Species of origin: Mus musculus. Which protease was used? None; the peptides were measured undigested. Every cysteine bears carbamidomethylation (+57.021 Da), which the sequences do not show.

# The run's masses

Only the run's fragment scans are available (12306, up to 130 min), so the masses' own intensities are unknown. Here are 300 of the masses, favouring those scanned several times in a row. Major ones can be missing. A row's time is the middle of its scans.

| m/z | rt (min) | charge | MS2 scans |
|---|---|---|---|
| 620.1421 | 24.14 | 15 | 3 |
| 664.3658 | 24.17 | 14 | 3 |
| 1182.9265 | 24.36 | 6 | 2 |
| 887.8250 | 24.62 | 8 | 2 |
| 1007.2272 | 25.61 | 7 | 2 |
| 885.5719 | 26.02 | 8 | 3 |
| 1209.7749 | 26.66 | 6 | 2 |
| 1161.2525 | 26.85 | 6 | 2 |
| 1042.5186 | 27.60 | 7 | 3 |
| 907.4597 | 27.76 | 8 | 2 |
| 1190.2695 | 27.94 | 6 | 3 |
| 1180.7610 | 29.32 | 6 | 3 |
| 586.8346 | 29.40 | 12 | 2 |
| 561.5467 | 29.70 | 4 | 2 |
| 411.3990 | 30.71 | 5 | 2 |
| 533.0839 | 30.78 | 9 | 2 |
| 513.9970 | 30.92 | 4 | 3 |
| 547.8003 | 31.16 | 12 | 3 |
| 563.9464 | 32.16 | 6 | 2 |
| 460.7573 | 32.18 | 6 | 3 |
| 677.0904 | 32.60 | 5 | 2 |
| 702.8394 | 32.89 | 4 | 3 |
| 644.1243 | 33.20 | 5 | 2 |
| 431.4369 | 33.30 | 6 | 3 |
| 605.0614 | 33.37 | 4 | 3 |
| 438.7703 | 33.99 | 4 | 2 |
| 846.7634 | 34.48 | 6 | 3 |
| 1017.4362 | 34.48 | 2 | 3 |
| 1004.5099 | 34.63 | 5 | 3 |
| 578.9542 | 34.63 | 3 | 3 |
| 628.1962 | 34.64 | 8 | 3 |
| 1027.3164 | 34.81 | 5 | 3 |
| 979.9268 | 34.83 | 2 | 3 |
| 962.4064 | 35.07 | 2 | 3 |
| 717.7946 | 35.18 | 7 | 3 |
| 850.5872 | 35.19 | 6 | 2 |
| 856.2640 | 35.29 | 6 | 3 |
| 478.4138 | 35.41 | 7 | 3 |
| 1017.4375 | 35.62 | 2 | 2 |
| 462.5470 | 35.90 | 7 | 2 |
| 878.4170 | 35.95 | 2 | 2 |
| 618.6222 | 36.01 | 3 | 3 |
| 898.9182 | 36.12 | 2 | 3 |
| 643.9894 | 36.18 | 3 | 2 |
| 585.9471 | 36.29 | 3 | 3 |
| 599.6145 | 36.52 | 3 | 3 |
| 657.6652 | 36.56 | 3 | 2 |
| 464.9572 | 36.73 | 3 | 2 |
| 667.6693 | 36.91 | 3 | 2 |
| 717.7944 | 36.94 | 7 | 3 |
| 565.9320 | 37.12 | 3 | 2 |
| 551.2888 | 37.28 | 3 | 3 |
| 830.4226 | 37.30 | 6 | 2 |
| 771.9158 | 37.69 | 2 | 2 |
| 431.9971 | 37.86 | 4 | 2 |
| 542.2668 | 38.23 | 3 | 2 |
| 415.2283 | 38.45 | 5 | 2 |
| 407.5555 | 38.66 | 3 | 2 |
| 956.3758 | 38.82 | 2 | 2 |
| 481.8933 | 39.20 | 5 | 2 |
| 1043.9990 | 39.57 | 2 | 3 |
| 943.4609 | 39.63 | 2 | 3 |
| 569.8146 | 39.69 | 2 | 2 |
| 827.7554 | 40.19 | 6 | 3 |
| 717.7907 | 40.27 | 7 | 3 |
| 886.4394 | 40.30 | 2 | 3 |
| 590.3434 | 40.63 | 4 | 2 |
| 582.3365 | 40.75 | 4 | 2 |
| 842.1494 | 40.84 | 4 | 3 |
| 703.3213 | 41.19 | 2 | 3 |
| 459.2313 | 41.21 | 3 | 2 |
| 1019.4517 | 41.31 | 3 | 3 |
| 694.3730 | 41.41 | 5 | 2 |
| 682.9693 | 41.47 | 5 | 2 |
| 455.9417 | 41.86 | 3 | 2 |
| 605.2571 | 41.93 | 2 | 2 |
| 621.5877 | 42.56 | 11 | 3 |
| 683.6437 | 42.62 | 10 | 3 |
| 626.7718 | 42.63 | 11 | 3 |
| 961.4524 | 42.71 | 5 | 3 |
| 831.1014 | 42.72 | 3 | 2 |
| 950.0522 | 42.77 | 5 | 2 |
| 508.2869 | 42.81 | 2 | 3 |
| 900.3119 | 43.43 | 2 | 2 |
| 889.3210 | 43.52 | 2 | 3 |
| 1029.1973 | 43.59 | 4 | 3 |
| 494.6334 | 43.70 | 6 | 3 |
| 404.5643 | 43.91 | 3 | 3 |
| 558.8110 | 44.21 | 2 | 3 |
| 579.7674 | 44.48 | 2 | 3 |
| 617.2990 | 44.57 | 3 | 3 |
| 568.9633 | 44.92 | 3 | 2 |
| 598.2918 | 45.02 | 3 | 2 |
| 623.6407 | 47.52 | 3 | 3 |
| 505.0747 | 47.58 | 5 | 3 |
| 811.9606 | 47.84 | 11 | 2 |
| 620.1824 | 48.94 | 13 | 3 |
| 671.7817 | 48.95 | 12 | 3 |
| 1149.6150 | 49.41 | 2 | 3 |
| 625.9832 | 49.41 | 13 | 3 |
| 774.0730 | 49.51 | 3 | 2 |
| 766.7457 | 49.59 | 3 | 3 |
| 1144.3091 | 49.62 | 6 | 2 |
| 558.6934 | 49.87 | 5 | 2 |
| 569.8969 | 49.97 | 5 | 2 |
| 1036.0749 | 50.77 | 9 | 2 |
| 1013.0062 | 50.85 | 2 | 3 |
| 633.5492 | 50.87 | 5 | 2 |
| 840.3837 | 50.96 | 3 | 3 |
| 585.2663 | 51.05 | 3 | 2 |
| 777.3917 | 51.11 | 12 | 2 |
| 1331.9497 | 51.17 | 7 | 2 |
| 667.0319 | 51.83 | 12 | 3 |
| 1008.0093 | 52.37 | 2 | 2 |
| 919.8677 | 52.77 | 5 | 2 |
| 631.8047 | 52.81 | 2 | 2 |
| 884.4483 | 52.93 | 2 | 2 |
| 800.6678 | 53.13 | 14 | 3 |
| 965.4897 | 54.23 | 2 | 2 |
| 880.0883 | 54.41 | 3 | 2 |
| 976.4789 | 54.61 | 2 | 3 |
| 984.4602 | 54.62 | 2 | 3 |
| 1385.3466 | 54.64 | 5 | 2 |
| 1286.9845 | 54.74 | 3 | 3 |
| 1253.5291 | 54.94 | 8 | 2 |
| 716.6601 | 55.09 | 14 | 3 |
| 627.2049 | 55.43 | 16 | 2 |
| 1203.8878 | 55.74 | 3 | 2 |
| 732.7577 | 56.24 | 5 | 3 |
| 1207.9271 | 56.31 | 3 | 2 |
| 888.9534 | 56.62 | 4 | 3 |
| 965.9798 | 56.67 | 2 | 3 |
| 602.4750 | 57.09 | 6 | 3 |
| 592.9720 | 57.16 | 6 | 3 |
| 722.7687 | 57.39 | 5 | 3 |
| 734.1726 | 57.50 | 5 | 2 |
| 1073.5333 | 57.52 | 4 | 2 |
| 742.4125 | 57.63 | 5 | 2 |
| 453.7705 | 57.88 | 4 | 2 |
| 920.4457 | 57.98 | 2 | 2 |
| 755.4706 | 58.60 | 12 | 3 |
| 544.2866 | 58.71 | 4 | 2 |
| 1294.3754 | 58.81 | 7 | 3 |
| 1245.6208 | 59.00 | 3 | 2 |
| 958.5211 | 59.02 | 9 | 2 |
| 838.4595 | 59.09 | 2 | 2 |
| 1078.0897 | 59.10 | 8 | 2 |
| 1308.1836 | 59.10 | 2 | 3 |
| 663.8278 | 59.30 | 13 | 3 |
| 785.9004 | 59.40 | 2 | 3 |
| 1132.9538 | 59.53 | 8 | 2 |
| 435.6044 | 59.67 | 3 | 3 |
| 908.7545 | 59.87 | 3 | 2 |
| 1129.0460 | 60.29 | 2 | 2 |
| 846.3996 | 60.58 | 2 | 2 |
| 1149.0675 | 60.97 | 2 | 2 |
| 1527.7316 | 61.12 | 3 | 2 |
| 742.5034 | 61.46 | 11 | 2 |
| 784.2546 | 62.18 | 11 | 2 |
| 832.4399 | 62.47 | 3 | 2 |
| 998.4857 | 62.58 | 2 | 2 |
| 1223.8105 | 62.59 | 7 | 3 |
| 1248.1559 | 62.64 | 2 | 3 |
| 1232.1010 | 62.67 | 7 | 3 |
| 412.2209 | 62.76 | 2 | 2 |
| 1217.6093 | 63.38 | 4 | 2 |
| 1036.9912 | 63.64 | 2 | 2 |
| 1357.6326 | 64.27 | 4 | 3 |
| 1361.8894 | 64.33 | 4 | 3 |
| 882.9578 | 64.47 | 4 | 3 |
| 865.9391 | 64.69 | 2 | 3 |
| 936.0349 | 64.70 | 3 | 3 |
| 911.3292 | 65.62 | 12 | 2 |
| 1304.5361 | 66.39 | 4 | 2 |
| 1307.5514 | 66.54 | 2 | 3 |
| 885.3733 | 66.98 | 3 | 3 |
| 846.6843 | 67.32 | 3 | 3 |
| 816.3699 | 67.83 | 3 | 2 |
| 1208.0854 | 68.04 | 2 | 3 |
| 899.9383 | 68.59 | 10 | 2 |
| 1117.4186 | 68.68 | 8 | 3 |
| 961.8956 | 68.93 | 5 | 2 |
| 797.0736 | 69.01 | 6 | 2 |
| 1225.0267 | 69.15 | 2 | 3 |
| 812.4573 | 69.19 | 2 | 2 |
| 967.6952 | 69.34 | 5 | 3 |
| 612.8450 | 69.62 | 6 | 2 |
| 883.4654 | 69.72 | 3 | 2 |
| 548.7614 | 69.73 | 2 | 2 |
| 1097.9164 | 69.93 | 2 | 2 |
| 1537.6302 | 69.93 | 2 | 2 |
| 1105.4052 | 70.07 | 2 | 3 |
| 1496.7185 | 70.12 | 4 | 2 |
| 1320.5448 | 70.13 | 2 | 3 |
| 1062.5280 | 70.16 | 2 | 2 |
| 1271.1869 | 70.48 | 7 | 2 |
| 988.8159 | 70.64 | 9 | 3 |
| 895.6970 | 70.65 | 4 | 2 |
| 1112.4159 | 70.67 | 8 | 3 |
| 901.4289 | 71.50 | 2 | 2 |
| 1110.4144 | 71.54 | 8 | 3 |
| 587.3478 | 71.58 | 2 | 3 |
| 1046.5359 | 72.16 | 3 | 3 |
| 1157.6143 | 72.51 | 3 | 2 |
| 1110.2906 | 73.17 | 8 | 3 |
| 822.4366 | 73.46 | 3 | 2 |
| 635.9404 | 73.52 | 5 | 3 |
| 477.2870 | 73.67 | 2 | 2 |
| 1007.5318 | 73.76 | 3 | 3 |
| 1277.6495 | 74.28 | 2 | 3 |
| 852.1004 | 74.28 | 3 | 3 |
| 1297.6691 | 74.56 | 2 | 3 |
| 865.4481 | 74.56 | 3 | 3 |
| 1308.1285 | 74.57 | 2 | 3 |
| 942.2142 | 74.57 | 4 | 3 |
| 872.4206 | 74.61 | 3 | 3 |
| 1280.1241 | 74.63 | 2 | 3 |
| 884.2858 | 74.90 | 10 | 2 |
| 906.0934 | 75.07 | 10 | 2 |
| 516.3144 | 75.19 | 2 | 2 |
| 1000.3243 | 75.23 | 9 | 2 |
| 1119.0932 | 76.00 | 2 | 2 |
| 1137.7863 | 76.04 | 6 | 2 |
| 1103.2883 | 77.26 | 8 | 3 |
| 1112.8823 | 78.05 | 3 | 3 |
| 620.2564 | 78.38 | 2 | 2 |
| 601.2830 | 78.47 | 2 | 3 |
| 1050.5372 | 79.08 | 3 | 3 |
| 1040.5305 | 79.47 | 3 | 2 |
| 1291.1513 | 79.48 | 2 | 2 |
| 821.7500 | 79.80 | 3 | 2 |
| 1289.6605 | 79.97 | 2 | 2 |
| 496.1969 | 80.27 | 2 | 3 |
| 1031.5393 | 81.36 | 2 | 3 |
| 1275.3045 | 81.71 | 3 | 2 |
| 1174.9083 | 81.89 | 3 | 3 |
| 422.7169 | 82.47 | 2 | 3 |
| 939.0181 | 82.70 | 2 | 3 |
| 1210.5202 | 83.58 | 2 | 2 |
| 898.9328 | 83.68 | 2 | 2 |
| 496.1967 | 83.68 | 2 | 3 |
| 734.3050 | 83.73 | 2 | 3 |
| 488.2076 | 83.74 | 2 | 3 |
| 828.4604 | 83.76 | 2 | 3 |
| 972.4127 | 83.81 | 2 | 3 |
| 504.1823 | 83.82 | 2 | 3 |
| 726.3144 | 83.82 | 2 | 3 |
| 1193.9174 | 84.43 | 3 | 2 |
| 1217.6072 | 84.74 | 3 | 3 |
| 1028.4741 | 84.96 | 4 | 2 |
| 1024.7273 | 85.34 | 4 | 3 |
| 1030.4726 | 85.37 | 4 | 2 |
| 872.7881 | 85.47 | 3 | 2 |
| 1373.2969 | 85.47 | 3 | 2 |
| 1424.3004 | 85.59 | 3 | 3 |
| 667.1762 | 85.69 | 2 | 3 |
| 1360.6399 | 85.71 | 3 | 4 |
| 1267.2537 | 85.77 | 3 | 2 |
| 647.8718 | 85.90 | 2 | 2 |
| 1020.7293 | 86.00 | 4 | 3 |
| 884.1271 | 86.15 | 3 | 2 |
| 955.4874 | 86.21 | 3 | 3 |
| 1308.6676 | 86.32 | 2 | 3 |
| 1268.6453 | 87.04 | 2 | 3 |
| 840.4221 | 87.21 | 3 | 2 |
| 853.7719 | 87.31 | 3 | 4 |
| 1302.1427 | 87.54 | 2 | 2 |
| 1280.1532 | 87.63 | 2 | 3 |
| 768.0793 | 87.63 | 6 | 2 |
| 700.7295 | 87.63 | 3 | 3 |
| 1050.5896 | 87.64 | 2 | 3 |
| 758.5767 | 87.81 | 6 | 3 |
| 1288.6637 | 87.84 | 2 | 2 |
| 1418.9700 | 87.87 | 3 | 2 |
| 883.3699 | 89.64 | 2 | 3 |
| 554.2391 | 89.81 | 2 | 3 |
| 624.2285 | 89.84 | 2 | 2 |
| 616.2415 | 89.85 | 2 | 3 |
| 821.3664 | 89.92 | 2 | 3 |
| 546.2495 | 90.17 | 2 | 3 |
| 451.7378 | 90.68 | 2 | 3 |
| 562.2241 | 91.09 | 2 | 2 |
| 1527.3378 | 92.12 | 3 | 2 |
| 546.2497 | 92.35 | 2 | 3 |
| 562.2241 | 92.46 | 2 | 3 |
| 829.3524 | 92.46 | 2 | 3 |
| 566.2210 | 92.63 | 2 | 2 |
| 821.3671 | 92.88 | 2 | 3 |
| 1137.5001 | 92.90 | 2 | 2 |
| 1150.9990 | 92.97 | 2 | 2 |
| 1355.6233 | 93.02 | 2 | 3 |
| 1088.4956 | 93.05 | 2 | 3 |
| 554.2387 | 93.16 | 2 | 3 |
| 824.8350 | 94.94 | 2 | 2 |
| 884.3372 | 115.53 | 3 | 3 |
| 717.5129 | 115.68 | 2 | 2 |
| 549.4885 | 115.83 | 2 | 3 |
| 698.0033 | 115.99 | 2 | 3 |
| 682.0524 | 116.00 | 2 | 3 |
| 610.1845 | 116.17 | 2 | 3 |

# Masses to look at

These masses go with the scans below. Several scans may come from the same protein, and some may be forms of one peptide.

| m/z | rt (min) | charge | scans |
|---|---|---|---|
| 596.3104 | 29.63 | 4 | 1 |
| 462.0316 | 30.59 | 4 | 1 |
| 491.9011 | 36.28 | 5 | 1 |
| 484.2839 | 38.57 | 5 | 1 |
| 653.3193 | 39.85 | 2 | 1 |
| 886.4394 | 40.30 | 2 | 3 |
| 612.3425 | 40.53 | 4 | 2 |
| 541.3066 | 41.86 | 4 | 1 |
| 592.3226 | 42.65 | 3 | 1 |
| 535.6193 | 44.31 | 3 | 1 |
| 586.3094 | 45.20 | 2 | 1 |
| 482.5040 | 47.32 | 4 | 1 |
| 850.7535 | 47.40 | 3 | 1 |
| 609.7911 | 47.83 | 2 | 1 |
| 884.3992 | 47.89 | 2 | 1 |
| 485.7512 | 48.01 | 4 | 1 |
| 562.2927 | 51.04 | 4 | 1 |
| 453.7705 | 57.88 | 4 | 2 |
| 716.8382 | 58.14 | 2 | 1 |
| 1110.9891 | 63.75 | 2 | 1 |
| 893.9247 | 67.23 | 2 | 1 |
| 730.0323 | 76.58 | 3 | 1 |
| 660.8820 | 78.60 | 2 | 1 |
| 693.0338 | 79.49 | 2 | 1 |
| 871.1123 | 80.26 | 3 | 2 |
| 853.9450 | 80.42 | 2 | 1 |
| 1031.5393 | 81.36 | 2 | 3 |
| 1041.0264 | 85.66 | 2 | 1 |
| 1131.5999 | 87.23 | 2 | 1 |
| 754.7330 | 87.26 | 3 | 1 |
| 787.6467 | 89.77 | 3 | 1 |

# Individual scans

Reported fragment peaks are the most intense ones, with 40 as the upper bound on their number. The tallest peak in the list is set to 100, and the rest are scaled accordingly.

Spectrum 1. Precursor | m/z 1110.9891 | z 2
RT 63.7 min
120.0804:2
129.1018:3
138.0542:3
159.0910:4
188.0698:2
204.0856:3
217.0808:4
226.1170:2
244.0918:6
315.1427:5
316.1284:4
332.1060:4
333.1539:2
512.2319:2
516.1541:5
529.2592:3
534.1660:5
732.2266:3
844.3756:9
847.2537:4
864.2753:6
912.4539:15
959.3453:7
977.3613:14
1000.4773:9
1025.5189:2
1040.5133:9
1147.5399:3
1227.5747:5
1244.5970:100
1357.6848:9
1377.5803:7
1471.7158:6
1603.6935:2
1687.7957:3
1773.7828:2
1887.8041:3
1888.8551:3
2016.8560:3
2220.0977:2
Matched peaks: imm(F) = 120.08 | imm(W) = 159.09 | b2 = 217.08 | internal EN = 244.09 | y2-H2O = 315.14 | y2-NH3 = 316.13 | b3 = 332.11 | y2 = 333.15 | internal PEGLD = 512.23 | b5-H2O = 516.15 | b5 = 534.17 | b7-H2O = 732.23 | y7 = 844.38 | b8-NH3 = 847.25 | b8 = 864.28 | b9-H2O = 959.35 | b9 = 977.36 | y8 = 1000.48 | y9 = 1147.54 | y10-NH3 = 1227.57 | y10 = 1244.60 | y11 = 1357.68 | b12 = 1377.58 | y12 = 1471.72 | b14 = 1603.69 | y14 = 1687.80 | b16 = 1773.78 | b18 = 2016.86
Rank 1: TDDSDSENLPFRPEGLDQW
ID confidence: secure, 99%
Source protein: Peptide YY (Pyy, Q9EPS2)

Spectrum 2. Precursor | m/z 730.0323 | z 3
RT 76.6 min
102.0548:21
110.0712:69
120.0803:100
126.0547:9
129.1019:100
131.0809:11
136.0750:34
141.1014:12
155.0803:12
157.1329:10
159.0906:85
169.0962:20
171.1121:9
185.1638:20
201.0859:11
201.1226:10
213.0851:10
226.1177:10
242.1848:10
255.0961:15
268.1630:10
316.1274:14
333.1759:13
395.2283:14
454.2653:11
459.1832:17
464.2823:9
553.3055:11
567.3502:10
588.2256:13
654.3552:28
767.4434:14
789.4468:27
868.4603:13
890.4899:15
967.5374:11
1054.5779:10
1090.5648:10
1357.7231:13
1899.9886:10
Matched peaks: imm(E) = 102.05 | imm(F) = 120.08 | imm(W) = 159.09 | b2-H2O = 255.10 | internal PAV = 268.16 | y7 2+ = 395.23 | internal PDIK = 454.27 | b3 = 459.18 | y4 = 464.28 | b4 = 588.23 | y7 = 789.45 | y8 = 890.49 | y10 = 1090.56 | y13 = 1357.72
Rank 1: [+42.0106]-TEWEAATPAVAETPDIKLFG
ID confidence: probable, 90%
Source protein: Small ribosomal subunit protein uS7 (Rps5, P97461)

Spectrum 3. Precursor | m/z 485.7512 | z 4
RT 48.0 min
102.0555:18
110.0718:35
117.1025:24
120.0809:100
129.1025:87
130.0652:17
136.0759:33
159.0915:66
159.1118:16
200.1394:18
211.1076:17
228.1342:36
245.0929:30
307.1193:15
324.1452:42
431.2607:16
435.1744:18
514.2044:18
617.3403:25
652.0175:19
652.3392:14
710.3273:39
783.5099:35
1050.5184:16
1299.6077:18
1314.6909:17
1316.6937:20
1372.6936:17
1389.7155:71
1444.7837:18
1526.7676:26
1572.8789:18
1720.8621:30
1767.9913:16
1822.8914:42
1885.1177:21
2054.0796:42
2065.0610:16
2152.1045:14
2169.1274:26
Matched peaks: imm(E) = 102.06 | imm(H) = 110.07 | imm(F) = 120.08 | imm(W) = 159.09 | a2 = 200.14 | b2-NH3 = 211.11 | b2 = 228.13 | internal WH = 324.15 | y4 = 431.26 | y5 = 617.34 | y12-NH3 = 1372.69 | y12 = 1389.72 | y13 = 1526.77 | y15-H2O = 1822.89
Rank 1: VQWHPEKAAFEWKNLG
ID confidence: probable, 90%
Source protein: Gamma-glutamyl hydrolase (Ggh, Q9Z0L8)

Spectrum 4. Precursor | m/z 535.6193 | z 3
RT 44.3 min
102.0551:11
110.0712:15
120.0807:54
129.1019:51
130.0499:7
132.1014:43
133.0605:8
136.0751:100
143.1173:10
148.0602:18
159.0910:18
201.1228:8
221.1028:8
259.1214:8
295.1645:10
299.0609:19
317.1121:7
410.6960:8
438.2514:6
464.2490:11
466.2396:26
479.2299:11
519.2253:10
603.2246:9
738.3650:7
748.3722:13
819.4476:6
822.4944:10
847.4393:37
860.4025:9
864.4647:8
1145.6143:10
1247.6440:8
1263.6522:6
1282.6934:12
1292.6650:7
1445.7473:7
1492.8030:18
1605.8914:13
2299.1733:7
Matched peaks: imm(H) = 110.07 | imm(F) = 120.08 | y1 = 132.10 | imm(Y) = 136.08 | a2 = 143.12 | internal IS = 201.12 | y2 = 295.16 | internal KTSF = 464.25 | b5 = 466.24 | b8 = 748.37 | a9 = 819.45 | b9 = 847.44 | b13-H2O = 1292.67
Rank 1: GISHAPNAVKTSFYL
ID confidence: probable, 90%
Source protein: Gamma-glutamyl hydrolase (Ggh, Q9Z0L8)

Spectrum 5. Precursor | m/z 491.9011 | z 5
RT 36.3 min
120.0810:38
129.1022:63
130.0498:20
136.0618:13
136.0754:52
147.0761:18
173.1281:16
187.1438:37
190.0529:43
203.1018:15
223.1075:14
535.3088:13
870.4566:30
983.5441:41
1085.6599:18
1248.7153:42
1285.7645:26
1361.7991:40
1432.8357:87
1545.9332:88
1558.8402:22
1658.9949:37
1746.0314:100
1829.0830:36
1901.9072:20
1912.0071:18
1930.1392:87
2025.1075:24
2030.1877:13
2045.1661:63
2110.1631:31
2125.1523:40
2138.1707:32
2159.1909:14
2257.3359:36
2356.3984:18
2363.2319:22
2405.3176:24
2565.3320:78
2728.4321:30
Matched peaks: imm(Y) = 136.08 | y9 = 1085.66 | y10 = 1248.72 | y11 = 1361.80 | y12 = 1432.84 | y13 = 1545.93 | y14 = 1658.99 | y15 = 1746.03 | y18 = 2030.19 | y20 = 2257.34 | y21 = 2356.40
Rank 1: VVKVANVSLLALYKGKKERPRS
ID confidence: probable, 90%
Source protein: Small ribosomal subunit protein uS12 (Rps23, P62267)

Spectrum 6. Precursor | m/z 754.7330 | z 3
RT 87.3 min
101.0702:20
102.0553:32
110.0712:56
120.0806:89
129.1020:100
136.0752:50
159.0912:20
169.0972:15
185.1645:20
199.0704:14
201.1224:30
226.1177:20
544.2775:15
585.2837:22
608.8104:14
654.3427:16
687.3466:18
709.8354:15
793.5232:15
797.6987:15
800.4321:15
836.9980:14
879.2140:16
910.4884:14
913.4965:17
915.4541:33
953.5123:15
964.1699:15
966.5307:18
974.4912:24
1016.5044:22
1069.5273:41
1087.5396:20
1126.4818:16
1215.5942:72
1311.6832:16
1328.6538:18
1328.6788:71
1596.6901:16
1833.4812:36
Matched peaks: imm(Q) = 101.07 | imm(E) = 102.06 | imm(H) = 110.07 | y2-H2O = 201.12 | b10 2+ = 544.28 | b6 = 687.35 | b7 = 800.43 | b8 = 915.45 | b9 = 1016.50 | b10-H2O = 1069.53 | b10 = 1087.54 | b11 = 1215.59 | b12 = 1328.68
Rank 1: [+42.0106]-AEHPPLLDTAQILSSDISLLS
ID confidence: probable, 90%
Source protein: Fibronectin type-III domain-containing protein 3A (Fndc3a, Q8BX90)

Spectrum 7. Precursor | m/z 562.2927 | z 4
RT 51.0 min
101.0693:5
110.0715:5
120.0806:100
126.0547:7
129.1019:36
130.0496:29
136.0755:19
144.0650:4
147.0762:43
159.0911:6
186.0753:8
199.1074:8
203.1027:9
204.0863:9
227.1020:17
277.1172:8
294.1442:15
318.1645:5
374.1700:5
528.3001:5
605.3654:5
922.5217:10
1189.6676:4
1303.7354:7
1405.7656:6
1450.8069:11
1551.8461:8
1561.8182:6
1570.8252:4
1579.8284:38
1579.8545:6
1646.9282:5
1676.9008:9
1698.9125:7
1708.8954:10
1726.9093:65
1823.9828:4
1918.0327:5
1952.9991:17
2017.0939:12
Matched peaks: imm(Q) = 101.07 | imm(F) = 120.08 | a2 = 129.10 | y1-NH3 = 130.05 | imm(Y) = 136.08 | y1 = 147.08 | internal PE-CO = 199.11 | internal PE = 227.10 | y2-NH3 = 277.12 | y2 = 294.14 | internal EFP = 374.17 | b12 = 1303.74 | b13 = 1450.81 | a14 = 1551.85 | b14-H2O = 1561.82 | b14 = 1579.85 | a15 = 1698.91 | b15-H2O = 1708.90 | b15 = 1726.91 | b16 = 1823.98 | b17 = 1953.00
Rank 1: GVYKKLTGKDVNFEFPEFQ
ID confidence: probable, 90%
Source protein: Small ribosomal subunit protein eS7 (Rps7, P62082)

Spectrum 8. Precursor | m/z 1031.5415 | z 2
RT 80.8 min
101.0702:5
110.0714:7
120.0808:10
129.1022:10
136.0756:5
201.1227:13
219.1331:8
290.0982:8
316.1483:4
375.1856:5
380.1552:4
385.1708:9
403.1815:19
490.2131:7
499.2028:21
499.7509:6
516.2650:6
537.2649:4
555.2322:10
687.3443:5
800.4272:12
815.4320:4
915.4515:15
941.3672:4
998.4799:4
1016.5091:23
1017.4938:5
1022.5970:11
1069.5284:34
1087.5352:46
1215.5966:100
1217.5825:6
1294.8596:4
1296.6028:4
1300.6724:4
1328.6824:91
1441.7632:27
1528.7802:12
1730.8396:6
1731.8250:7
Against scan 6, this peptide measures about 200.11 Da lighter. Shared peaks include that scan's b6, b7, b8, b9, b10, b11 and b12.
Matched peaks: imm(Q) = 101.07 | imm(H) = 110.07 | y2-H2O = 201.12 | y2 = 219.13 | internal SSD = 290.10 | internal SDI = 316.15 | b3 = 380.16 | internal LSSD = 403.18 | b9-H2O 2+ = 499.75 | y5-H2O = 516.27 | b6 = 687.34 | b7 = 800.43 | b8 = 915.45 | b9-H2O = 998.48 | b9 = 1016.51 | b10-H2O = 1069.53 | b10 = 1087.54 | b11 = 1215.60 | b12 = 1328.68 | b13 = 1441.76 | b14 = 1528.78 | b16 = 1730.84
Rank 1: [+42.0106]-AEHPPLLDTAQILSSDISL
ID confidence: secure, 99%
Source protein: Fibronectin type-III domain-containing protein 3A (Fndc3a, Q8BX90)

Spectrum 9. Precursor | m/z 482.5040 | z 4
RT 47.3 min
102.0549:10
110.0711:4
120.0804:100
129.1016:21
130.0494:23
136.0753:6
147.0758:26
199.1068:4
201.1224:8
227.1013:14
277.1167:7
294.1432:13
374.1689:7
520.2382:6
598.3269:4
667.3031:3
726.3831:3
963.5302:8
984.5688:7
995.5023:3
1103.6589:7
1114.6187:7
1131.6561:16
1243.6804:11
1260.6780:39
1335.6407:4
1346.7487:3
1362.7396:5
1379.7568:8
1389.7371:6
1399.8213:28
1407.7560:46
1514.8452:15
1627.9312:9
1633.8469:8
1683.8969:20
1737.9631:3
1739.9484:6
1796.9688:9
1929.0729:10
Relative to scan 7, the neutral mass is about 319.15 Da lighter. Shared peaks include scan 7's y1 and y2. Moved by the same mass: that scan's b12 to 984.57 (b9 here), b13 to 1131.66 (b10 here), b14 to 1260.68 (b11 here), b15 to 1407.76 (b12 here), b17 to 1633.85 (b14 here).
Matched peaks: imm(E) = 102.05 | imm(F) = 120.08 | b2 2+ = 129.10 | y1-NH3 = 130.05 | y1 = 147.08 | internal PE-CO = 199.11 | internal PE = 227.10 | y2-NH3 = 277.12 | y2 = 294.14 | internal EFP = 374.17 | y4 = 520.24 | y5 = 667.30 | b9 = 984.57 | a10 = 1103.66 | b10-NH3 = 1114.62 | b10 = 1131.66 | b11 = 1260.68 | a12 = 1379.76 | b12-H2O = 1389.74 | b12 = 1407.76 | b14 = 1633.85
Rank 1: KKLTGKDVNFEFPEFQ
ID confidence: probable, 90%
Source protein: Small ribosomal subunit protein eS7 (Rps7, P62082)

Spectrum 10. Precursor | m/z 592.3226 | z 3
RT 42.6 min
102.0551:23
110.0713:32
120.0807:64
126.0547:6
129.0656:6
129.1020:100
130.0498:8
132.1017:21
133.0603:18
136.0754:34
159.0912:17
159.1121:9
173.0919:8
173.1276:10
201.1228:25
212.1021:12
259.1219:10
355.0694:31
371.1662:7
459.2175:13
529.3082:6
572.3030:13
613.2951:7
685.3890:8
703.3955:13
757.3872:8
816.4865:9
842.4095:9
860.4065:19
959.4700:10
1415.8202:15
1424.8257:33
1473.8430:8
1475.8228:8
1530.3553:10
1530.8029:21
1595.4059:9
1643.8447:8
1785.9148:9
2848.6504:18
Matched peaks: y1 = 132.10 | b2 = 173.09 | internal DTKN = 459.22 | b7-H2O = 613.30 | y6-H2O = 685.39 | y6 = 703.40 | b15-NH3 2+ = 757.39 | y7 = 816.49 | b9-H2O = 842.41 | b9 = 860.41 | b10 = 959.47 | b15 = 1530.80 | b16 = 1643.84
Rank 1: ATKADGSTQVIDTKNIL
ID confidence: probable, 90%
Source protein: Dihydrolipoyl dehydrogenase, mitochondrial (Dld, O08749)

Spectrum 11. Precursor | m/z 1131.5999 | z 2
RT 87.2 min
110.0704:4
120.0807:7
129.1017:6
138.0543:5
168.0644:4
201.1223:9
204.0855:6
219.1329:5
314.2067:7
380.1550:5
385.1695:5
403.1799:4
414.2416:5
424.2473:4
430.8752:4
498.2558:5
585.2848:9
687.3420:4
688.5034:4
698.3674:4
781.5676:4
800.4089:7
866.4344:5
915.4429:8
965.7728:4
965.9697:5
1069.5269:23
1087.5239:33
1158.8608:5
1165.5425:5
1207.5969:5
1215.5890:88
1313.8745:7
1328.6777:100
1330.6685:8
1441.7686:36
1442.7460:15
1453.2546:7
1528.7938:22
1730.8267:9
Same neutral mass as scan 6, at another charge and at about the same time. Shared peaks include that scan's b6, b8, b10, b11 and b12.
Matched peaks: imm(H) = 110.07 | y2-H2O = 201.12 | y2 = 219.13 | y3-H2O = 314.21 | b3 = 380.16 | internal LSSD = 403.18 | b6 = 687.34 | b8 = 915.44 | b18 2+ = 965.97 | b10-H2O = 1069.53 | b10 = 1087.52 | b11 = 1215.59 | b12 = 1328.68 | b13 = 1441.77 | b14 = 1528.79 | b16 = 1730.83
Rank 1: [+42.0106]-AEHPPLLDTAQILSSDISLLS
ID confidence: secure, 99%
Source protein: Fibronectin type-III domain-containing protein 3A (Fndc3a, Q8BX90)

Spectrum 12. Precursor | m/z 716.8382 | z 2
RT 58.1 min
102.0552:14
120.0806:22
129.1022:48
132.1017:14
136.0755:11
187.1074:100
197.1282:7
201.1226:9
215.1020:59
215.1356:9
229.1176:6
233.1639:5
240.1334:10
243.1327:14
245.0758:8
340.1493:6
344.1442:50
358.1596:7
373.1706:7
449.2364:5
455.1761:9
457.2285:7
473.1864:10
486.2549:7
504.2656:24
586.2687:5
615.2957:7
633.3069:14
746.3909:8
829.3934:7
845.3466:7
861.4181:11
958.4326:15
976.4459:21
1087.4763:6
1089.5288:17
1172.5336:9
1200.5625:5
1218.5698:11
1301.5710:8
Matched peaks: imm(E) = 102.06 | y1 = 132.10 | a2 = 187.11 | internal VE-CO = 201.12 | b2 = 215.10 | internal VE = 229.12 | y2-H2O = 243.13 | internal DE = 245.08 | b3 = 344.14 | y3-H2O = 358.16 | internal EKD = 373.17 | b4 = 457.23 | internal ELDD = 473.19 | y4-H2O = 486.25 | y4 = 504.27 | y5-H2O = 615.30 | y5 = 633.31 | y6 = 746.39 | y7 = 861.42 | y8-H2O = 958.43 | y8 = 976.45 | y9 = 1089.53 | b10 = 1172.53 | y10-H2O = 1200.56 | y10 = 1218.57 | b11 = 1301.57
Rank 1: DVELDDLEKDEL
ID confidence: secure, 99%
Source protein: Protein disulfide-isomerase A6 (Pdia6, Q922R8)

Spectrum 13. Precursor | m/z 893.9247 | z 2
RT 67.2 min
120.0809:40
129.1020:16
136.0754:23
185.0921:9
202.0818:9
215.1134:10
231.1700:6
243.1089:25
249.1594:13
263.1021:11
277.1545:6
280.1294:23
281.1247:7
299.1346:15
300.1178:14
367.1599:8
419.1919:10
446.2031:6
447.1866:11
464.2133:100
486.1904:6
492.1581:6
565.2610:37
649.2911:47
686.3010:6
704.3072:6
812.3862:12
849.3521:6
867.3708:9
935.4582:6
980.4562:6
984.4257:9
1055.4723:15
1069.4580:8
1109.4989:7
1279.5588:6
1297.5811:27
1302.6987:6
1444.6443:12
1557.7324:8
Matched peaks: imm(F) = 120.08 | imm(Y) = 136.08 | internal PS = 185.09 | internal SN = 202.08 | a2 = 249.16 | y2-NH3 = 263.10 | b2 = 277.15 | y2 = 280.13 | internal PSN-H2O = 281.12 | internal PSN = 299.13 | y3 = 367.16 | y4-H2O = 446.20 | y4-NH3 = 447.19 | y4 = 464.21 | y5 = 565.26 | b8 = 867.37 | b9 = 980.46 | b10 = 1109.50
Rank 1: LYSSSDDVIELTPSNF
ID confidence: secure, 99%
Source protein: Protein disulfide-isomerase A6 (Pdia6, Q922R8)

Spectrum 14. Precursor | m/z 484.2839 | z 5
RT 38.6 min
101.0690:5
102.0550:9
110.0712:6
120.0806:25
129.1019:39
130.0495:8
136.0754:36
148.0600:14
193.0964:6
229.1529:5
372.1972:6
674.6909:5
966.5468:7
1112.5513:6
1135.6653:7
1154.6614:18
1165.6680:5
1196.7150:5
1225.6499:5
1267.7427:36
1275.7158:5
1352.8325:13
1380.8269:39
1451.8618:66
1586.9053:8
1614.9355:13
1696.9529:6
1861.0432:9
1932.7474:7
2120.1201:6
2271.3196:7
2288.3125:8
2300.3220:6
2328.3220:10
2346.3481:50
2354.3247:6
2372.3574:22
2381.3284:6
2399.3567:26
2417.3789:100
Matched peaks: a2 = 101.07 | imm(E) = 102.06 | y1-H2O = 130.05 | imm(Y) = 136.08 | y1 = 148.06 | b21 2+ = 1135.67 | b11 = 1154.66 | b12 = 1267.74 | a13 = 1352.83 | b13 = 1380.83 | b14 = 1451.86 | b15 = 1614.94 | y20-H2O = 2271.32 | y21-H2O = 2328.32 | y21 = 2346.35 | parent = 2417.38
Rank 1: AGIKKKGERADLIAYLKKATNE
ID confidence: probable, 90%
Source protein: Cytochrome c, somatic (Cycs, P62897)

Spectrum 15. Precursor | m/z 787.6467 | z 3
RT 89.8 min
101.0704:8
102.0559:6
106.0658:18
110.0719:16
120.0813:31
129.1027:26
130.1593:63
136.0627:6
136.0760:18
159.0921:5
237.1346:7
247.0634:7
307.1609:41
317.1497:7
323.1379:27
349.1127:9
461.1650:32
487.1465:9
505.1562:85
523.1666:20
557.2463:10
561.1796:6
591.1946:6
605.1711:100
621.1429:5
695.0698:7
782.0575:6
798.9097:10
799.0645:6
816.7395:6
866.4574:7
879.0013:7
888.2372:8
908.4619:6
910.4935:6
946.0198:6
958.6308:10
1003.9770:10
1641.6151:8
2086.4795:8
Matched peaks: no ion series assigned
Rank 1: unidentified

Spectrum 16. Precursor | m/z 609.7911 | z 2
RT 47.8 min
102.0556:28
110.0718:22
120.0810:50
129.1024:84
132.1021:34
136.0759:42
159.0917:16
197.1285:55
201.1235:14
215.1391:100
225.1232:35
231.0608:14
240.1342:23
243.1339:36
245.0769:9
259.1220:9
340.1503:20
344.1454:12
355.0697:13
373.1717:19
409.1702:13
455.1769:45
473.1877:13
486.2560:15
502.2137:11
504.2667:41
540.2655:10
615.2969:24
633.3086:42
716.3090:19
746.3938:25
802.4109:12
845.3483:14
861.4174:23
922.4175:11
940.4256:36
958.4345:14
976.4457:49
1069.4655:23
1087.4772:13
Relative to scan 12, the neutral mass is about 214.09 Da lighter. The peaks in common include that scan's y1, y4, y5, y6, y7 and y8. Moved by the same mass: scan 12's b4 to 243.13 (b2 here), b10 to 958.43 (b8 here), b11 to 1087.48 (b9 here).
Matched peaks: a1 = 102.06 | y1 = 132.10 | a2 = 215.14 | b2-H2O = 225.12 | internal DD = 231.06 | b2 = 243.13 | internal DE = 245.08 | b3-H2O = 340.15 | internal LDD = 344.15 | internal EKD = 373.17 | b4-H2O = 455.18 | b4 = 473.19 | y4-H2O = 486.26 | internal EKDE = 502.21 | y4 = 504.27 | y5-H2O = 615.30 | y5 = 633.31 | y6 = 746.39 | y7 = 861.42 | b8-H2O = 940.43 | b8 = 958.43 | y8 = 976.45 | b9-H2O = 1069.47 | b9 = 1087.48
Rank 1: ELDDLEKDEL
ID confidence: secure, 99%
Source protein: Protein disulfide-isomerase A6 (Pdia6, Q922R8)

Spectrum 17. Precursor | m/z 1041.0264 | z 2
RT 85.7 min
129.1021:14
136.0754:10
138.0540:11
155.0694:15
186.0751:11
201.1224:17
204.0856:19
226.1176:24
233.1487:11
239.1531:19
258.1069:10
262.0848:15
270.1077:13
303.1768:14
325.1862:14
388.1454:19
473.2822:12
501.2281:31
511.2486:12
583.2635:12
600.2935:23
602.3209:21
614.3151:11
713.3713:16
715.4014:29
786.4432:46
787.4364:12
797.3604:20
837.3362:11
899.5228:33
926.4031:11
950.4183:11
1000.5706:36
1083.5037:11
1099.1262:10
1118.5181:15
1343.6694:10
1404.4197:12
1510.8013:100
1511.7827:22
Matched peaks: y2 = 233.15 | b2 = 262.08 | b7 = 837.34 | b8 = 950.42 | b10-H2O = 1118.52
Rank 1: TCLGFEELSVLVSGENLLT
ID confidence: uncertain, 60%
Source protein: Gamma-glutamyl hydrolase (Ggh, Q9Z0L8), if the peptide is right

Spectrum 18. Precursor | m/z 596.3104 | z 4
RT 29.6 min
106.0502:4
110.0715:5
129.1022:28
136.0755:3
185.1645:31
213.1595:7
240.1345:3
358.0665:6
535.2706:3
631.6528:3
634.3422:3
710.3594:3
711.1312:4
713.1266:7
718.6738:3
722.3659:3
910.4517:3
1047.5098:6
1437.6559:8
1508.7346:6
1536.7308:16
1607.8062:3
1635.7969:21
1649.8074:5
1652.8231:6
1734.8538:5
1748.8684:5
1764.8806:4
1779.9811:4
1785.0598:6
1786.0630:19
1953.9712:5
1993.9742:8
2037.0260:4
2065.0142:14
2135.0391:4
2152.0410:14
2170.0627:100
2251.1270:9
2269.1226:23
Matched peaks: y1 = 106.05 | imm(H) = 110.07 | a2 = 185.16 | b2 = 213.16 | y5 = 535.27 | y6 = 634.34 | b14 = 1649.81 | b15 = 1748.87 | y17 = 1953.97 | y18-H2O = 2065.01 | y19-H2O = 2152.04 | y19 = 2170.06 | y20-H2O = 2251.13 | y20 = 2269.12
Rank 1: LVSEARKNSHHFENVVKETAS
ID confidence: probable, 90%
Source protein: Gamma-glutamyl hydrolase (Ggh, Q9Z0L8)

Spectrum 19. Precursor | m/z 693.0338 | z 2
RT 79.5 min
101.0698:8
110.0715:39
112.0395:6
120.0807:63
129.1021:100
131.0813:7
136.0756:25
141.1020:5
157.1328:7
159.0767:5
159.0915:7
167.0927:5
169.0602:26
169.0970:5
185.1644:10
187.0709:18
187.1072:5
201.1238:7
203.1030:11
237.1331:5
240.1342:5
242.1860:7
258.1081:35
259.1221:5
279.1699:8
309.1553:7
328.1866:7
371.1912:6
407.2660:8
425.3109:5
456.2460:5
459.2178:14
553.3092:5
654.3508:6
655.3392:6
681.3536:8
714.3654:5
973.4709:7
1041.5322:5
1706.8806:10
Matched peaks: no ion series assigned
Rank 1: unidentified

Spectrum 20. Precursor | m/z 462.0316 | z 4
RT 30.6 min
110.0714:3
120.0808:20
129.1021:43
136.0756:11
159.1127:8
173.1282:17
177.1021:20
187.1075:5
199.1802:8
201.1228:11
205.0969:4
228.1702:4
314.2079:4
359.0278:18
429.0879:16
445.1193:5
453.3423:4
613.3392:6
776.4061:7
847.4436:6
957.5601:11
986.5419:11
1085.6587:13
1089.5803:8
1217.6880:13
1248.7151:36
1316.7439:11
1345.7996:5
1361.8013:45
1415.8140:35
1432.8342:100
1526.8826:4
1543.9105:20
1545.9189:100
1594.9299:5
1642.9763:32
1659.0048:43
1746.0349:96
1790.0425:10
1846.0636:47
Relative to scan 5, the neutral mass is about 610.37 Da lighter. The peaks in common include that scan's y9, y10, y11, y12, y13, y14 and y15.
Matched peaks: imm(Y) = 136.08 | a2 = 159.11 | internal SL-CO = 173.13 | b2 = 187.11 | internal SL = 201.12 | internal SLL = 314.21 | y8 = 957.56 | y9 = 1085.66 | y10 = 1248.72 | y11 = 1361.80 | y12-NH3 = 1415.81 | y12 = 1432.83 | y13 = 1545.92 | y14 = 1659.00 | y15 = 1746.03
Rank 1: VSLLALYKGKKERPRS
ID confidence: secure, 99%
Source protein: Small ribosomal subunit protein uS12 (Rps23, P62267)
Another precursor seems to contribute: GFVKVVKNKAYFKRY (4+), giving b2 = 205.10 | y5 = 776.41 | y6 = 847.44 | y8 = 1089.58 | y10 = 1316.74 | y12 = 1543.91 | y13 = 1642.98 | y14 = 1790.04

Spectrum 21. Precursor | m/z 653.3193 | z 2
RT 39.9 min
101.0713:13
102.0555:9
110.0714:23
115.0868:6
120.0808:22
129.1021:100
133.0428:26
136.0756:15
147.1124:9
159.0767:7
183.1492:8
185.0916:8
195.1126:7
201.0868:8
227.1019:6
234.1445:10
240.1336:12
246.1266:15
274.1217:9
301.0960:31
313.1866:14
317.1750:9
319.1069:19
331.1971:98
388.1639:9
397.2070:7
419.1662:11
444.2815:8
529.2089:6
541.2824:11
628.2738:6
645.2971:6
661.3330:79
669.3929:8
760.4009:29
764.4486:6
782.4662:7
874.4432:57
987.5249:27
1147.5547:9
Matched peaks: y1-H2O = 129.10 | imm(C(cam)) = 133.04 | y1 = 147.11 | b2 = 159.08 | internal PS = 185.09 | y2 = 234.14 | internal CL-CO = 246.13 | internal CL = 274.12 | b3-H2O = 301.10 | y3-H2O = 313.19 | b3 = 319.11 | y3 = 331.20 | internal CLN = 388.16 | y4 = 444.28 | b5-NH3 = 529.21 | b6-NH3 = 628.27 | b6 = 645.30 | y6 = 661.33 | y7 = 760.40 | y8 = 874.44 | y9 = 987.52 | y10 = 1147.55
Rank 1: GTCLNVGCIPSK
ID confidence: secure, 99%
Source protein: Dihydrolipoyl dehydrogenase, mitochondrial (Dld, O08749)

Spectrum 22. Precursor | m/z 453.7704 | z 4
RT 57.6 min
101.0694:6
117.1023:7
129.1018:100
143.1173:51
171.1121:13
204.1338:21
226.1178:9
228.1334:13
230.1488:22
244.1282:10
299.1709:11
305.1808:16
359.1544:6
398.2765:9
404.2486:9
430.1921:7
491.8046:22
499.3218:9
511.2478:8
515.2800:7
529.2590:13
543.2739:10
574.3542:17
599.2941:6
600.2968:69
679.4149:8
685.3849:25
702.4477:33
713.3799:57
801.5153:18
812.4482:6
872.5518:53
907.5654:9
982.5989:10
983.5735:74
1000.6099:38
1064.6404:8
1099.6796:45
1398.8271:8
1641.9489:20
Matched peaks: imm(Q) = 101.07 | a2 = 143.12 | b2 = 171.11 | y2 = 204.13 | internal VQ = 228.13 | internal TK = 230.15 | internal DK = 244.13 | internal VQA = 299.17 | y3 = 305.18 | internal DKD = 359.15 | internal VKGL = 398.28 | y4 = 404.25 | internal DKDA = 430.19 | y10-H2O 2+ = 491.80 | y5-H2O = 499.32 | b5-H2O = 511.25 | b5 = 529.26 | y6 = 574.35 | b6 = 600.30 | a7 = 685.38 | y7 = 702.45 | b7 = 713.38 | y8 = 801.52 | b8 = 812.45 | y9 = 872.55 | y10-H2O = 982.60 | y10 = 1000.61 | y11 = 1099.68 | y14 = 1398.83 | y16 = 1641.95
Rank 1: GIDKDAIVQAVKGLVTKG
ID confidence: secure, 99%
Source protein: Transketolase (Tkt, P40142)

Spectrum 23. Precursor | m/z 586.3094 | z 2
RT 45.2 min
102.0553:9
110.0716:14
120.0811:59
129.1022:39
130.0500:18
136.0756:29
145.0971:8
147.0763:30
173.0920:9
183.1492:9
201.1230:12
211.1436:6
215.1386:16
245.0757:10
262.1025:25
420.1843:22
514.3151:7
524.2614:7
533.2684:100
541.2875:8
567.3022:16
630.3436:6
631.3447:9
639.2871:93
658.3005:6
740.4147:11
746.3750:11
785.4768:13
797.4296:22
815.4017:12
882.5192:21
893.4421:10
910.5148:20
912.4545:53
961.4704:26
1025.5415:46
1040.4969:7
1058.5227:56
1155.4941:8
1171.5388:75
Matched peaks: imm(E) = 102.06 | imm(F) = 120.08 | y1-NH3 = 130.05 | y1 = 147.08 | a2 = 183.15 | b2 = 211.14 | y2-NH3 = 245.08 | y2 = 262.10 | b4 = 514.32 | y6 = 658.30 | b6 = 740.41 | b7 = 797.43 | a8 = 882.52 | b8 = 910.51 | y8 = 961.47 | b9 = 1025.54 | y9 = 1058.52
Rank 1: LPFRPEGLDQ
ID confidence: secure, 99%
Source protein: Peptide YY (Pyy, Q9EPS2)

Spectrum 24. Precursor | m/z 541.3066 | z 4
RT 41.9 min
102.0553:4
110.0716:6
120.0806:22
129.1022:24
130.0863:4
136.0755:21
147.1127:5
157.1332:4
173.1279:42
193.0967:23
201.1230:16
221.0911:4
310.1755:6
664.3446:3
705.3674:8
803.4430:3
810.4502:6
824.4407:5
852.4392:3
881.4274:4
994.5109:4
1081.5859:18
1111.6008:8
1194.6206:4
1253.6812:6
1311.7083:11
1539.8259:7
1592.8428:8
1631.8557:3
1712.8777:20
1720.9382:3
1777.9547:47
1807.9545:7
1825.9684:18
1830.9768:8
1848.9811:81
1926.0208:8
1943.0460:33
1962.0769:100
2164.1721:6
Matched peaks: imm(E) = 102.06 | y1-H2O = 129.10 | y1-NH3 = 130.09 | imm(Y) = 136.08 | y1 = 147.11 | a2 = 173.13 | b2 = 201.12 | y2 = 310.18 | y6 = 810.45 | b12 = 1253.68 | y13 = 1592.84 | y14 = 1720.94 | y15 = 1777.95 | y16-H2O = 1830.98 | y16 = 1848.98 | y17 = 1962.08
Rank 1: SLLAGKVRPSDEVCKVLYK
ID confidence: secure, 99%
Source protein: Cystathionine beta-synthase (Cbs, Q91WT9)

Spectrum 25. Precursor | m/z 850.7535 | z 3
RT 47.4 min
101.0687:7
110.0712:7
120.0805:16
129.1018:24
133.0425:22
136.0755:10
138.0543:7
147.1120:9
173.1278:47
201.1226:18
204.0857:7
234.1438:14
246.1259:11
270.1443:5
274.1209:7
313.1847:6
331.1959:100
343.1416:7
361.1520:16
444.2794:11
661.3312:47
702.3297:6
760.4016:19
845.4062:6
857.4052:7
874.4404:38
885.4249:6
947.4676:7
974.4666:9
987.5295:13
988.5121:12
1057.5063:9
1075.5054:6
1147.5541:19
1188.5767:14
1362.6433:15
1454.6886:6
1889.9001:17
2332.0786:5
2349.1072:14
Compared with scan 21, this peptide measures about 1244.61 Da heavier. Shared peaks include scan 21's y2, y3, y4, y6, y7, y8, y9 and y10. Shifted by that mass: scan 21's b6 to 1889.90 (b17 here).
Matched peaks: y1-H2O = 129.10 | imm(C(cam)) = 133.04 | y1 = 147.11 | a2 = 173.13 | b2 = 201.12 | y2 = 234.14 | internal CI-CO = 246.13 | internal CI = 274.12 | y3-H2O = 313.18 | y3 = 331.20 | b3-H2O = 343.14 | b3 = 361.15 | y4 = 444.28 | y6 = 661.33 | y7 = 760.40 | b7 = 845.41 | y8 = 874.44 | y9 = 987.53 | b9 = 1075.51 | y10 = 1147.55 | b10 = 1188.58 | y13 = 1362.64 | b17 = 1889.90 | y21-H2O = 2332.08
Rank 1: TVCIEKNETLGGTCLNVGCIPSK
ID confidence: secure, 99%
Source protein: Dihydrolipoyl dehydrogenase, mitochondrial (Dld, O08749)

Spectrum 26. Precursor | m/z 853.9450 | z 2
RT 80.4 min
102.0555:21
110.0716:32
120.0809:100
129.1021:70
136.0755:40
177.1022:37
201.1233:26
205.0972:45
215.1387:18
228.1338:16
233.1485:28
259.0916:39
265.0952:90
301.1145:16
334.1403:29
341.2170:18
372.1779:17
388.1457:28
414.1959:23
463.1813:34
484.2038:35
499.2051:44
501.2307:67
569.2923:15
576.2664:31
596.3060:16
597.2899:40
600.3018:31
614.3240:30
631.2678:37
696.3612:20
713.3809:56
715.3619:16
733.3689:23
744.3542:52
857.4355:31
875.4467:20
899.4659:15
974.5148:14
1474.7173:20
Matched peaks: y1-H2O = 102.06 | imm(F) = 120.08 | a2 = 177.10 | b2 = 205.10 | y2-H2O = 215.14 | y2 = 233.15 | internal GEN = 301.11 | b3 = 334.14 | internal NLL = 341.22 | internal EEL = 372.18 | internal SGEN = 388.15 | internal GENL = 414.20 | b4 = 463.18 | b5 = 576.27 | y7-H2O = 715.36 | y7 = 733.37 | b7-H2O = 744.35 | b8-H2O = 857.44 | b8 = 875.45 | b9 = 974.51 | b14 = 1474.72
Rank 1: GFEELSVLVSGENLLT
ID confidence: probable, 90%
Source protein: Gamma-glutamyl hydrolase (Ggh, Q9Z0L8)

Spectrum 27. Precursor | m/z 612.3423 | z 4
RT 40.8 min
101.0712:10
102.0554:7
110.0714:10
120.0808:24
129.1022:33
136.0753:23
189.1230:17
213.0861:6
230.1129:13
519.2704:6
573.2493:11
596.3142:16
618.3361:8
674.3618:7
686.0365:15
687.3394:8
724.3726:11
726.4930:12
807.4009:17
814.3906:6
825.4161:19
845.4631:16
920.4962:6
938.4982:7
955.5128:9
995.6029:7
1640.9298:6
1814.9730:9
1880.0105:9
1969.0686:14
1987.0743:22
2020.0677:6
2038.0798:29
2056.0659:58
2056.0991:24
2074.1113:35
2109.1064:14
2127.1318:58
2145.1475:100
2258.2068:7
Matched peaks: imm(E) = 102.06 | imm(Y) = 136.08 | y2 = 189.12 | internal ASA = 230.11 | b6 = 726.49 | b13 = 1640.93 | b15 = 1814.97 | b17-H2O = 1969.07 | b17 = 1987.07 | b18-H2O = 2056.10 | b18 = 2074.11 | b19-H2O = 2127.13 | b19 = 2145.15 | b20 = 2258.21
Rank 1: KTKRVLPPNWKYESSTASALVA
ID confidence: probable, 90%
Source protein: Small ribosomal subunit protein uS15 (Rps13, P62301)

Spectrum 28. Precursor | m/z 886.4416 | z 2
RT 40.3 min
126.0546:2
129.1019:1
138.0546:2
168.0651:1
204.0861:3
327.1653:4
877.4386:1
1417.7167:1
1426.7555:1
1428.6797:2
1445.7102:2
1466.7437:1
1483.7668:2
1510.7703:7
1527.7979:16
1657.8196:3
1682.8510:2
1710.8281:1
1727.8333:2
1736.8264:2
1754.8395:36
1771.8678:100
Matched peaks: y3 = 327.17 | parent-H2O 2+ = 877.44 | a14 = 1417.72 | y14 = 1426.76 | b14-NH3 = 1428.68 | b14 = 1445.71 | y15-NH3 = 1510.77 | y15 = 1527.80 | parent = 1771.87
Rank 1: [+42.0106]-SDTPASTFGGRRAVPPN
ID confidence: uncertain, 60%
Source protein: Coagulation factor XIII A chain (F13a1, Q8BH61), if the peptide is right

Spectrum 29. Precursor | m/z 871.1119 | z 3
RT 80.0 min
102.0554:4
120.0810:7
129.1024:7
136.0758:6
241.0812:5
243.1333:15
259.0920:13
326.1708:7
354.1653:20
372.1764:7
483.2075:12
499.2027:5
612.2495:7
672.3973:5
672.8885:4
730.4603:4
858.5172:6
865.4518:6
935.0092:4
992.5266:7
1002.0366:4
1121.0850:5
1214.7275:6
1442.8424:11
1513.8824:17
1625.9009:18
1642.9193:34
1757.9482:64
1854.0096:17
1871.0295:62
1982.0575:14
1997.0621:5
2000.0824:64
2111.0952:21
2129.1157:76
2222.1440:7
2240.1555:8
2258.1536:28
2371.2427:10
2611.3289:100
Matched peaks: imm(E) = 102.06 | b2 = 241.08 | internal EL = 243.13 | internal EE = 259.09 | a3 = 326.17 | b3 = 354.17 | internal ELE = 372.18 | b4 = 483.21 | b5 = 612.25 | y6 = 730.46 | y7 = 858.52 | y10 = 1214.73 | y12 = 1442.84 | y13 = 1513.88 | y14-NH3 = 1625.90 | y14 = 1642.92 | y15 = 1757.95 | y16-NH3 = 1854.01 | y16 = 1871.03 | y17-H2O = 1982.06 | y17 = 2000.08 | y18-H2O = 2111.10 | y18 = 2129.12 | y19-H2O = 2240.16 | y19 = 2258.15 | y20 = 2371.24 | parent = 2611.33
Rank 1: [-17.0265]-QELEEELDEAVERSLQSILRKN
ID confidence: secure, 99%
Source protein: Neuroendocrine convertase 2 (Pcsk2, P21661)

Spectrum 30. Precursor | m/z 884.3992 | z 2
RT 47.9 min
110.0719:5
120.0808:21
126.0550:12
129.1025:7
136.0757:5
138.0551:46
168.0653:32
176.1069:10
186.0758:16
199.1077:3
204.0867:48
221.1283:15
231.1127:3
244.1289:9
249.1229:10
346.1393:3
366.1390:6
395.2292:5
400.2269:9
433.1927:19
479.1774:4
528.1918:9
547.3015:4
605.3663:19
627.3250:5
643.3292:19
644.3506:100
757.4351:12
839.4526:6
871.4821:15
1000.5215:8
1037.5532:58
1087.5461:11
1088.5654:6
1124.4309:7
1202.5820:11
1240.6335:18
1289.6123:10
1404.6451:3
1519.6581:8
Matched peaks: imm(F) = 120.08 | a2 = 221.13 | b2-H2O = 231.11 | y2 = 244.13 | b2 = 249.12 | b3-H2O = 346.14 | y3 = 400.23 | b4 = 479.18 | y4 = 547.30 | y5-NH3 = 627.33 | y5 = 644.35 | y6 = 757.44 | y7 = 871.48 | y8 = 1000.52 | y9 = 1087.55 | b10 = 1124.43 | y10 = 1202.58 | y11 = 1289.61 | y12 = 1404.65 | y13 = 1519.66
Rank 1: FTDDSDSENLPFRPE-[-0.9840]
ID confidence: secure, 99%
Source protein: Peptide YY (Pyy, Q9EPS2)

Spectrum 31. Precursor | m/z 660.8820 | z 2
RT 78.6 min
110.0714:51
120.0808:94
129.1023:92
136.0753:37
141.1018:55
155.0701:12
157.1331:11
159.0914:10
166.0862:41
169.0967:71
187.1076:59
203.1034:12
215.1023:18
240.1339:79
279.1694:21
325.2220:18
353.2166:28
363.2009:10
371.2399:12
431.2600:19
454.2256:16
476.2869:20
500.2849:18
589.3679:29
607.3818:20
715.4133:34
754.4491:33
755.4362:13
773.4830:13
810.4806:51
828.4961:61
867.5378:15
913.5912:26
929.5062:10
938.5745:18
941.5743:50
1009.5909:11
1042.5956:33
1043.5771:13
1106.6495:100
Matched peaks: imm(F) = 120.08 | y1 = 166.09 | a2 = 187.11 | b2 = 215.10 | internal PAA = 240.13 | y2 = 279.17 | internal PAAL = 353.22 | internal FSK = 363.20 | b5 = 454.23 | internal LFSK = 476.29 | internal PAALF = 500.28 | y5-H2O = 589.37 | y5 = 607.38 | y6 = 754.45 | y7 = 867.54 | b9 = 929.51 | y8 = 938.57 | y9 = 1009.59 | b10 = 1042.60 | y10 = 1106.65
Rank 1: DVPAALFSKLLF
ID confidence: secure, 99%
Source protein: Peptide YY (Pyy, Q9EPS2)

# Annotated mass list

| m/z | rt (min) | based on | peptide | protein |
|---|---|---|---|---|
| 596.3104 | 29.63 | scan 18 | LVSEARKNSHHFENVVKETAS | Ggh |
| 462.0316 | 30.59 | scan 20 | VSLLALYKGKKERPRS | Rps23 |
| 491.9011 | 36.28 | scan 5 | VVKVANVSLLALYKGKKERPRS | Rps23 |
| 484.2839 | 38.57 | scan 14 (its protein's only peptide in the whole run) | AGIKKKGERADLIAYLKKATNE | Cycs (rests on one peptide) |
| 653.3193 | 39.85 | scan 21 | GTCLNVGCIPSK | Dld |
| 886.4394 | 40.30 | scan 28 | [+42.0106]-SDTPASTFGGRRAVPPN (uncertain) | F13a1, if the peptide is right |
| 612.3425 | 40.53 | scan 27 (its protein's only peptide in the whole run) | KTKRVLPPNWKYESSTASALVA | Rps13 (rests on one peptide) |
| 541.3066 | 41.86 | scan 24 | SLLAGKVRPSDEVCKVLYK | Cbs |
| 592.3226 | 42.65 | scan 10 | ATKADGSTQVIDTKNIL | Dld |
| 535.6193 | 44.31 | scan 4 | GISHAPNAVKTSFYL | Ggh |
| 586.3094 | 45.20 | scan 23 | LPFRPEGLDQ | Pyy |
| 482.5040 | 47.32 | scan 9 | KKLTGKDVNFEFPEFQ | Rps7 |
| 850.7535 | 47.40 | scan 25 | TVCIEKNETLGGTCLNVGCIPSK | Dld |
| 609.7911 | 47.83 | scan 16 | ELDDLEKDEL | Pdia6 |
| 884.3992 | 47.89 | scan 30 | FTDDSDSENLPFRPE-[-0.9840] | Pyy |
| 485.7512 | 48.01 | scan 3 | VQWHPEKAAFEWKNLG | Ggh |
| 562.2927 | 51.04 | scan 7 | GVYKKLTGKDVNFEFPEFQ | Rps7 |
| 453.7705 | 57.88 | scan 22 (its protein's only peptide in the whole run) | GIDKDAIVQAVKGLVTKG | Tkt (rests on one peptide) |
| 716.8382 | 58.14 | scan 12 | DVELDDLEKDEL | Pdia6 |
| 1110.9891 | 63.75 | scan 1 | TDDSDSENLPFRPEGLDQW | Pyy |
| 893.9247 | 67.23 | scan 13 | LYSSSDDVIELTPSNF | Pdia6 |
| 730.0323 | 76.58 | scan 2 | [+42.0106]-TEWEAATPAVAETPDIKLFG | Rps5 |
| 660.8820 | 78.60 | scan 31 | DVPAALFSKLLF | Pyy |
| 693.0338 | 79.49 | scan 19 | unlabelled | - |
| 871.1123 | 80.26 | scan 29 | [-17.0265]-QELEEELDEAVERSLQSILRKN | Pcsk2 |
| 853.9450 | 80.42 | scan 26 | GFEELSVLVSGENLLT | Ggh |
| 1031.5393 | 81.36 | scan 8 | [+42.0106]-AEHPPLLDTAQILSSDISL | Fndc3a |
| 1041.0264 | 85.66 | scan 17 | TCLGFEELSVLVSGENLLT (uncertain) | Ggh, if the peptide is right |
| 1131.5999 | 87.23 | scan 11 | [+42.0106]-AEHPPLLDTAQILSSDISLLS | Fndc3a |
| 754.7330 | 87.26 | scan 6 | [+42.0106]-AEHPPLLDTAQILSSDISLLS | Fndc3a |
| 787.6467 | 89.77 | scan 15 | unlabelled | - |

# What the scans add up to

- Scans 1, 23, 30 and 31: 4 peptides of Peptide YY (Pyy, Q9EPS2). These scans cover residues 68-98 of its 98 residues.
- Scans 3, 4, 18 and 26: 4 peptides of Gamma-glutamyl hydrolase (Ggh, Q9Z0L8). These scans cover residues 135-150, 240-270 and 274-294 of its 317 residues. Scan 17 may belong here too.
- Scans 5 and 20: 2 peptides of Small ribosomal subunit protein uS12 (Rps23, P62267). These scans cover residues 122-143 of its 143 residues.
- Scans 6, 8 and 11: 2 peptides of Fibronectin type-III domain-containing protein 3A (Fndc3a, Q8BX90). These scans cover residues 2-22 of its 1198 residues.
- Scans 7 and 9: 2 peptides of Small ribosomal subunit protein eS7 (Rps7, P62082). These scans cover residues 175-193 of its 194 residues.
- Scans 10, 21 and 25: 3 peptides of Dihydrolipoyl dehydrogenase, mitochondrial (Dld, O08749). These scans cover residues 67-89 and 164-180 of its 509 residues.
- Scans 12, 13 and 16: 3 peptides of Protein disulfide-isomerase A6 (Pdia6, Q922R8). These scans cover residues 20-35 and 429-440 of its 440 residues.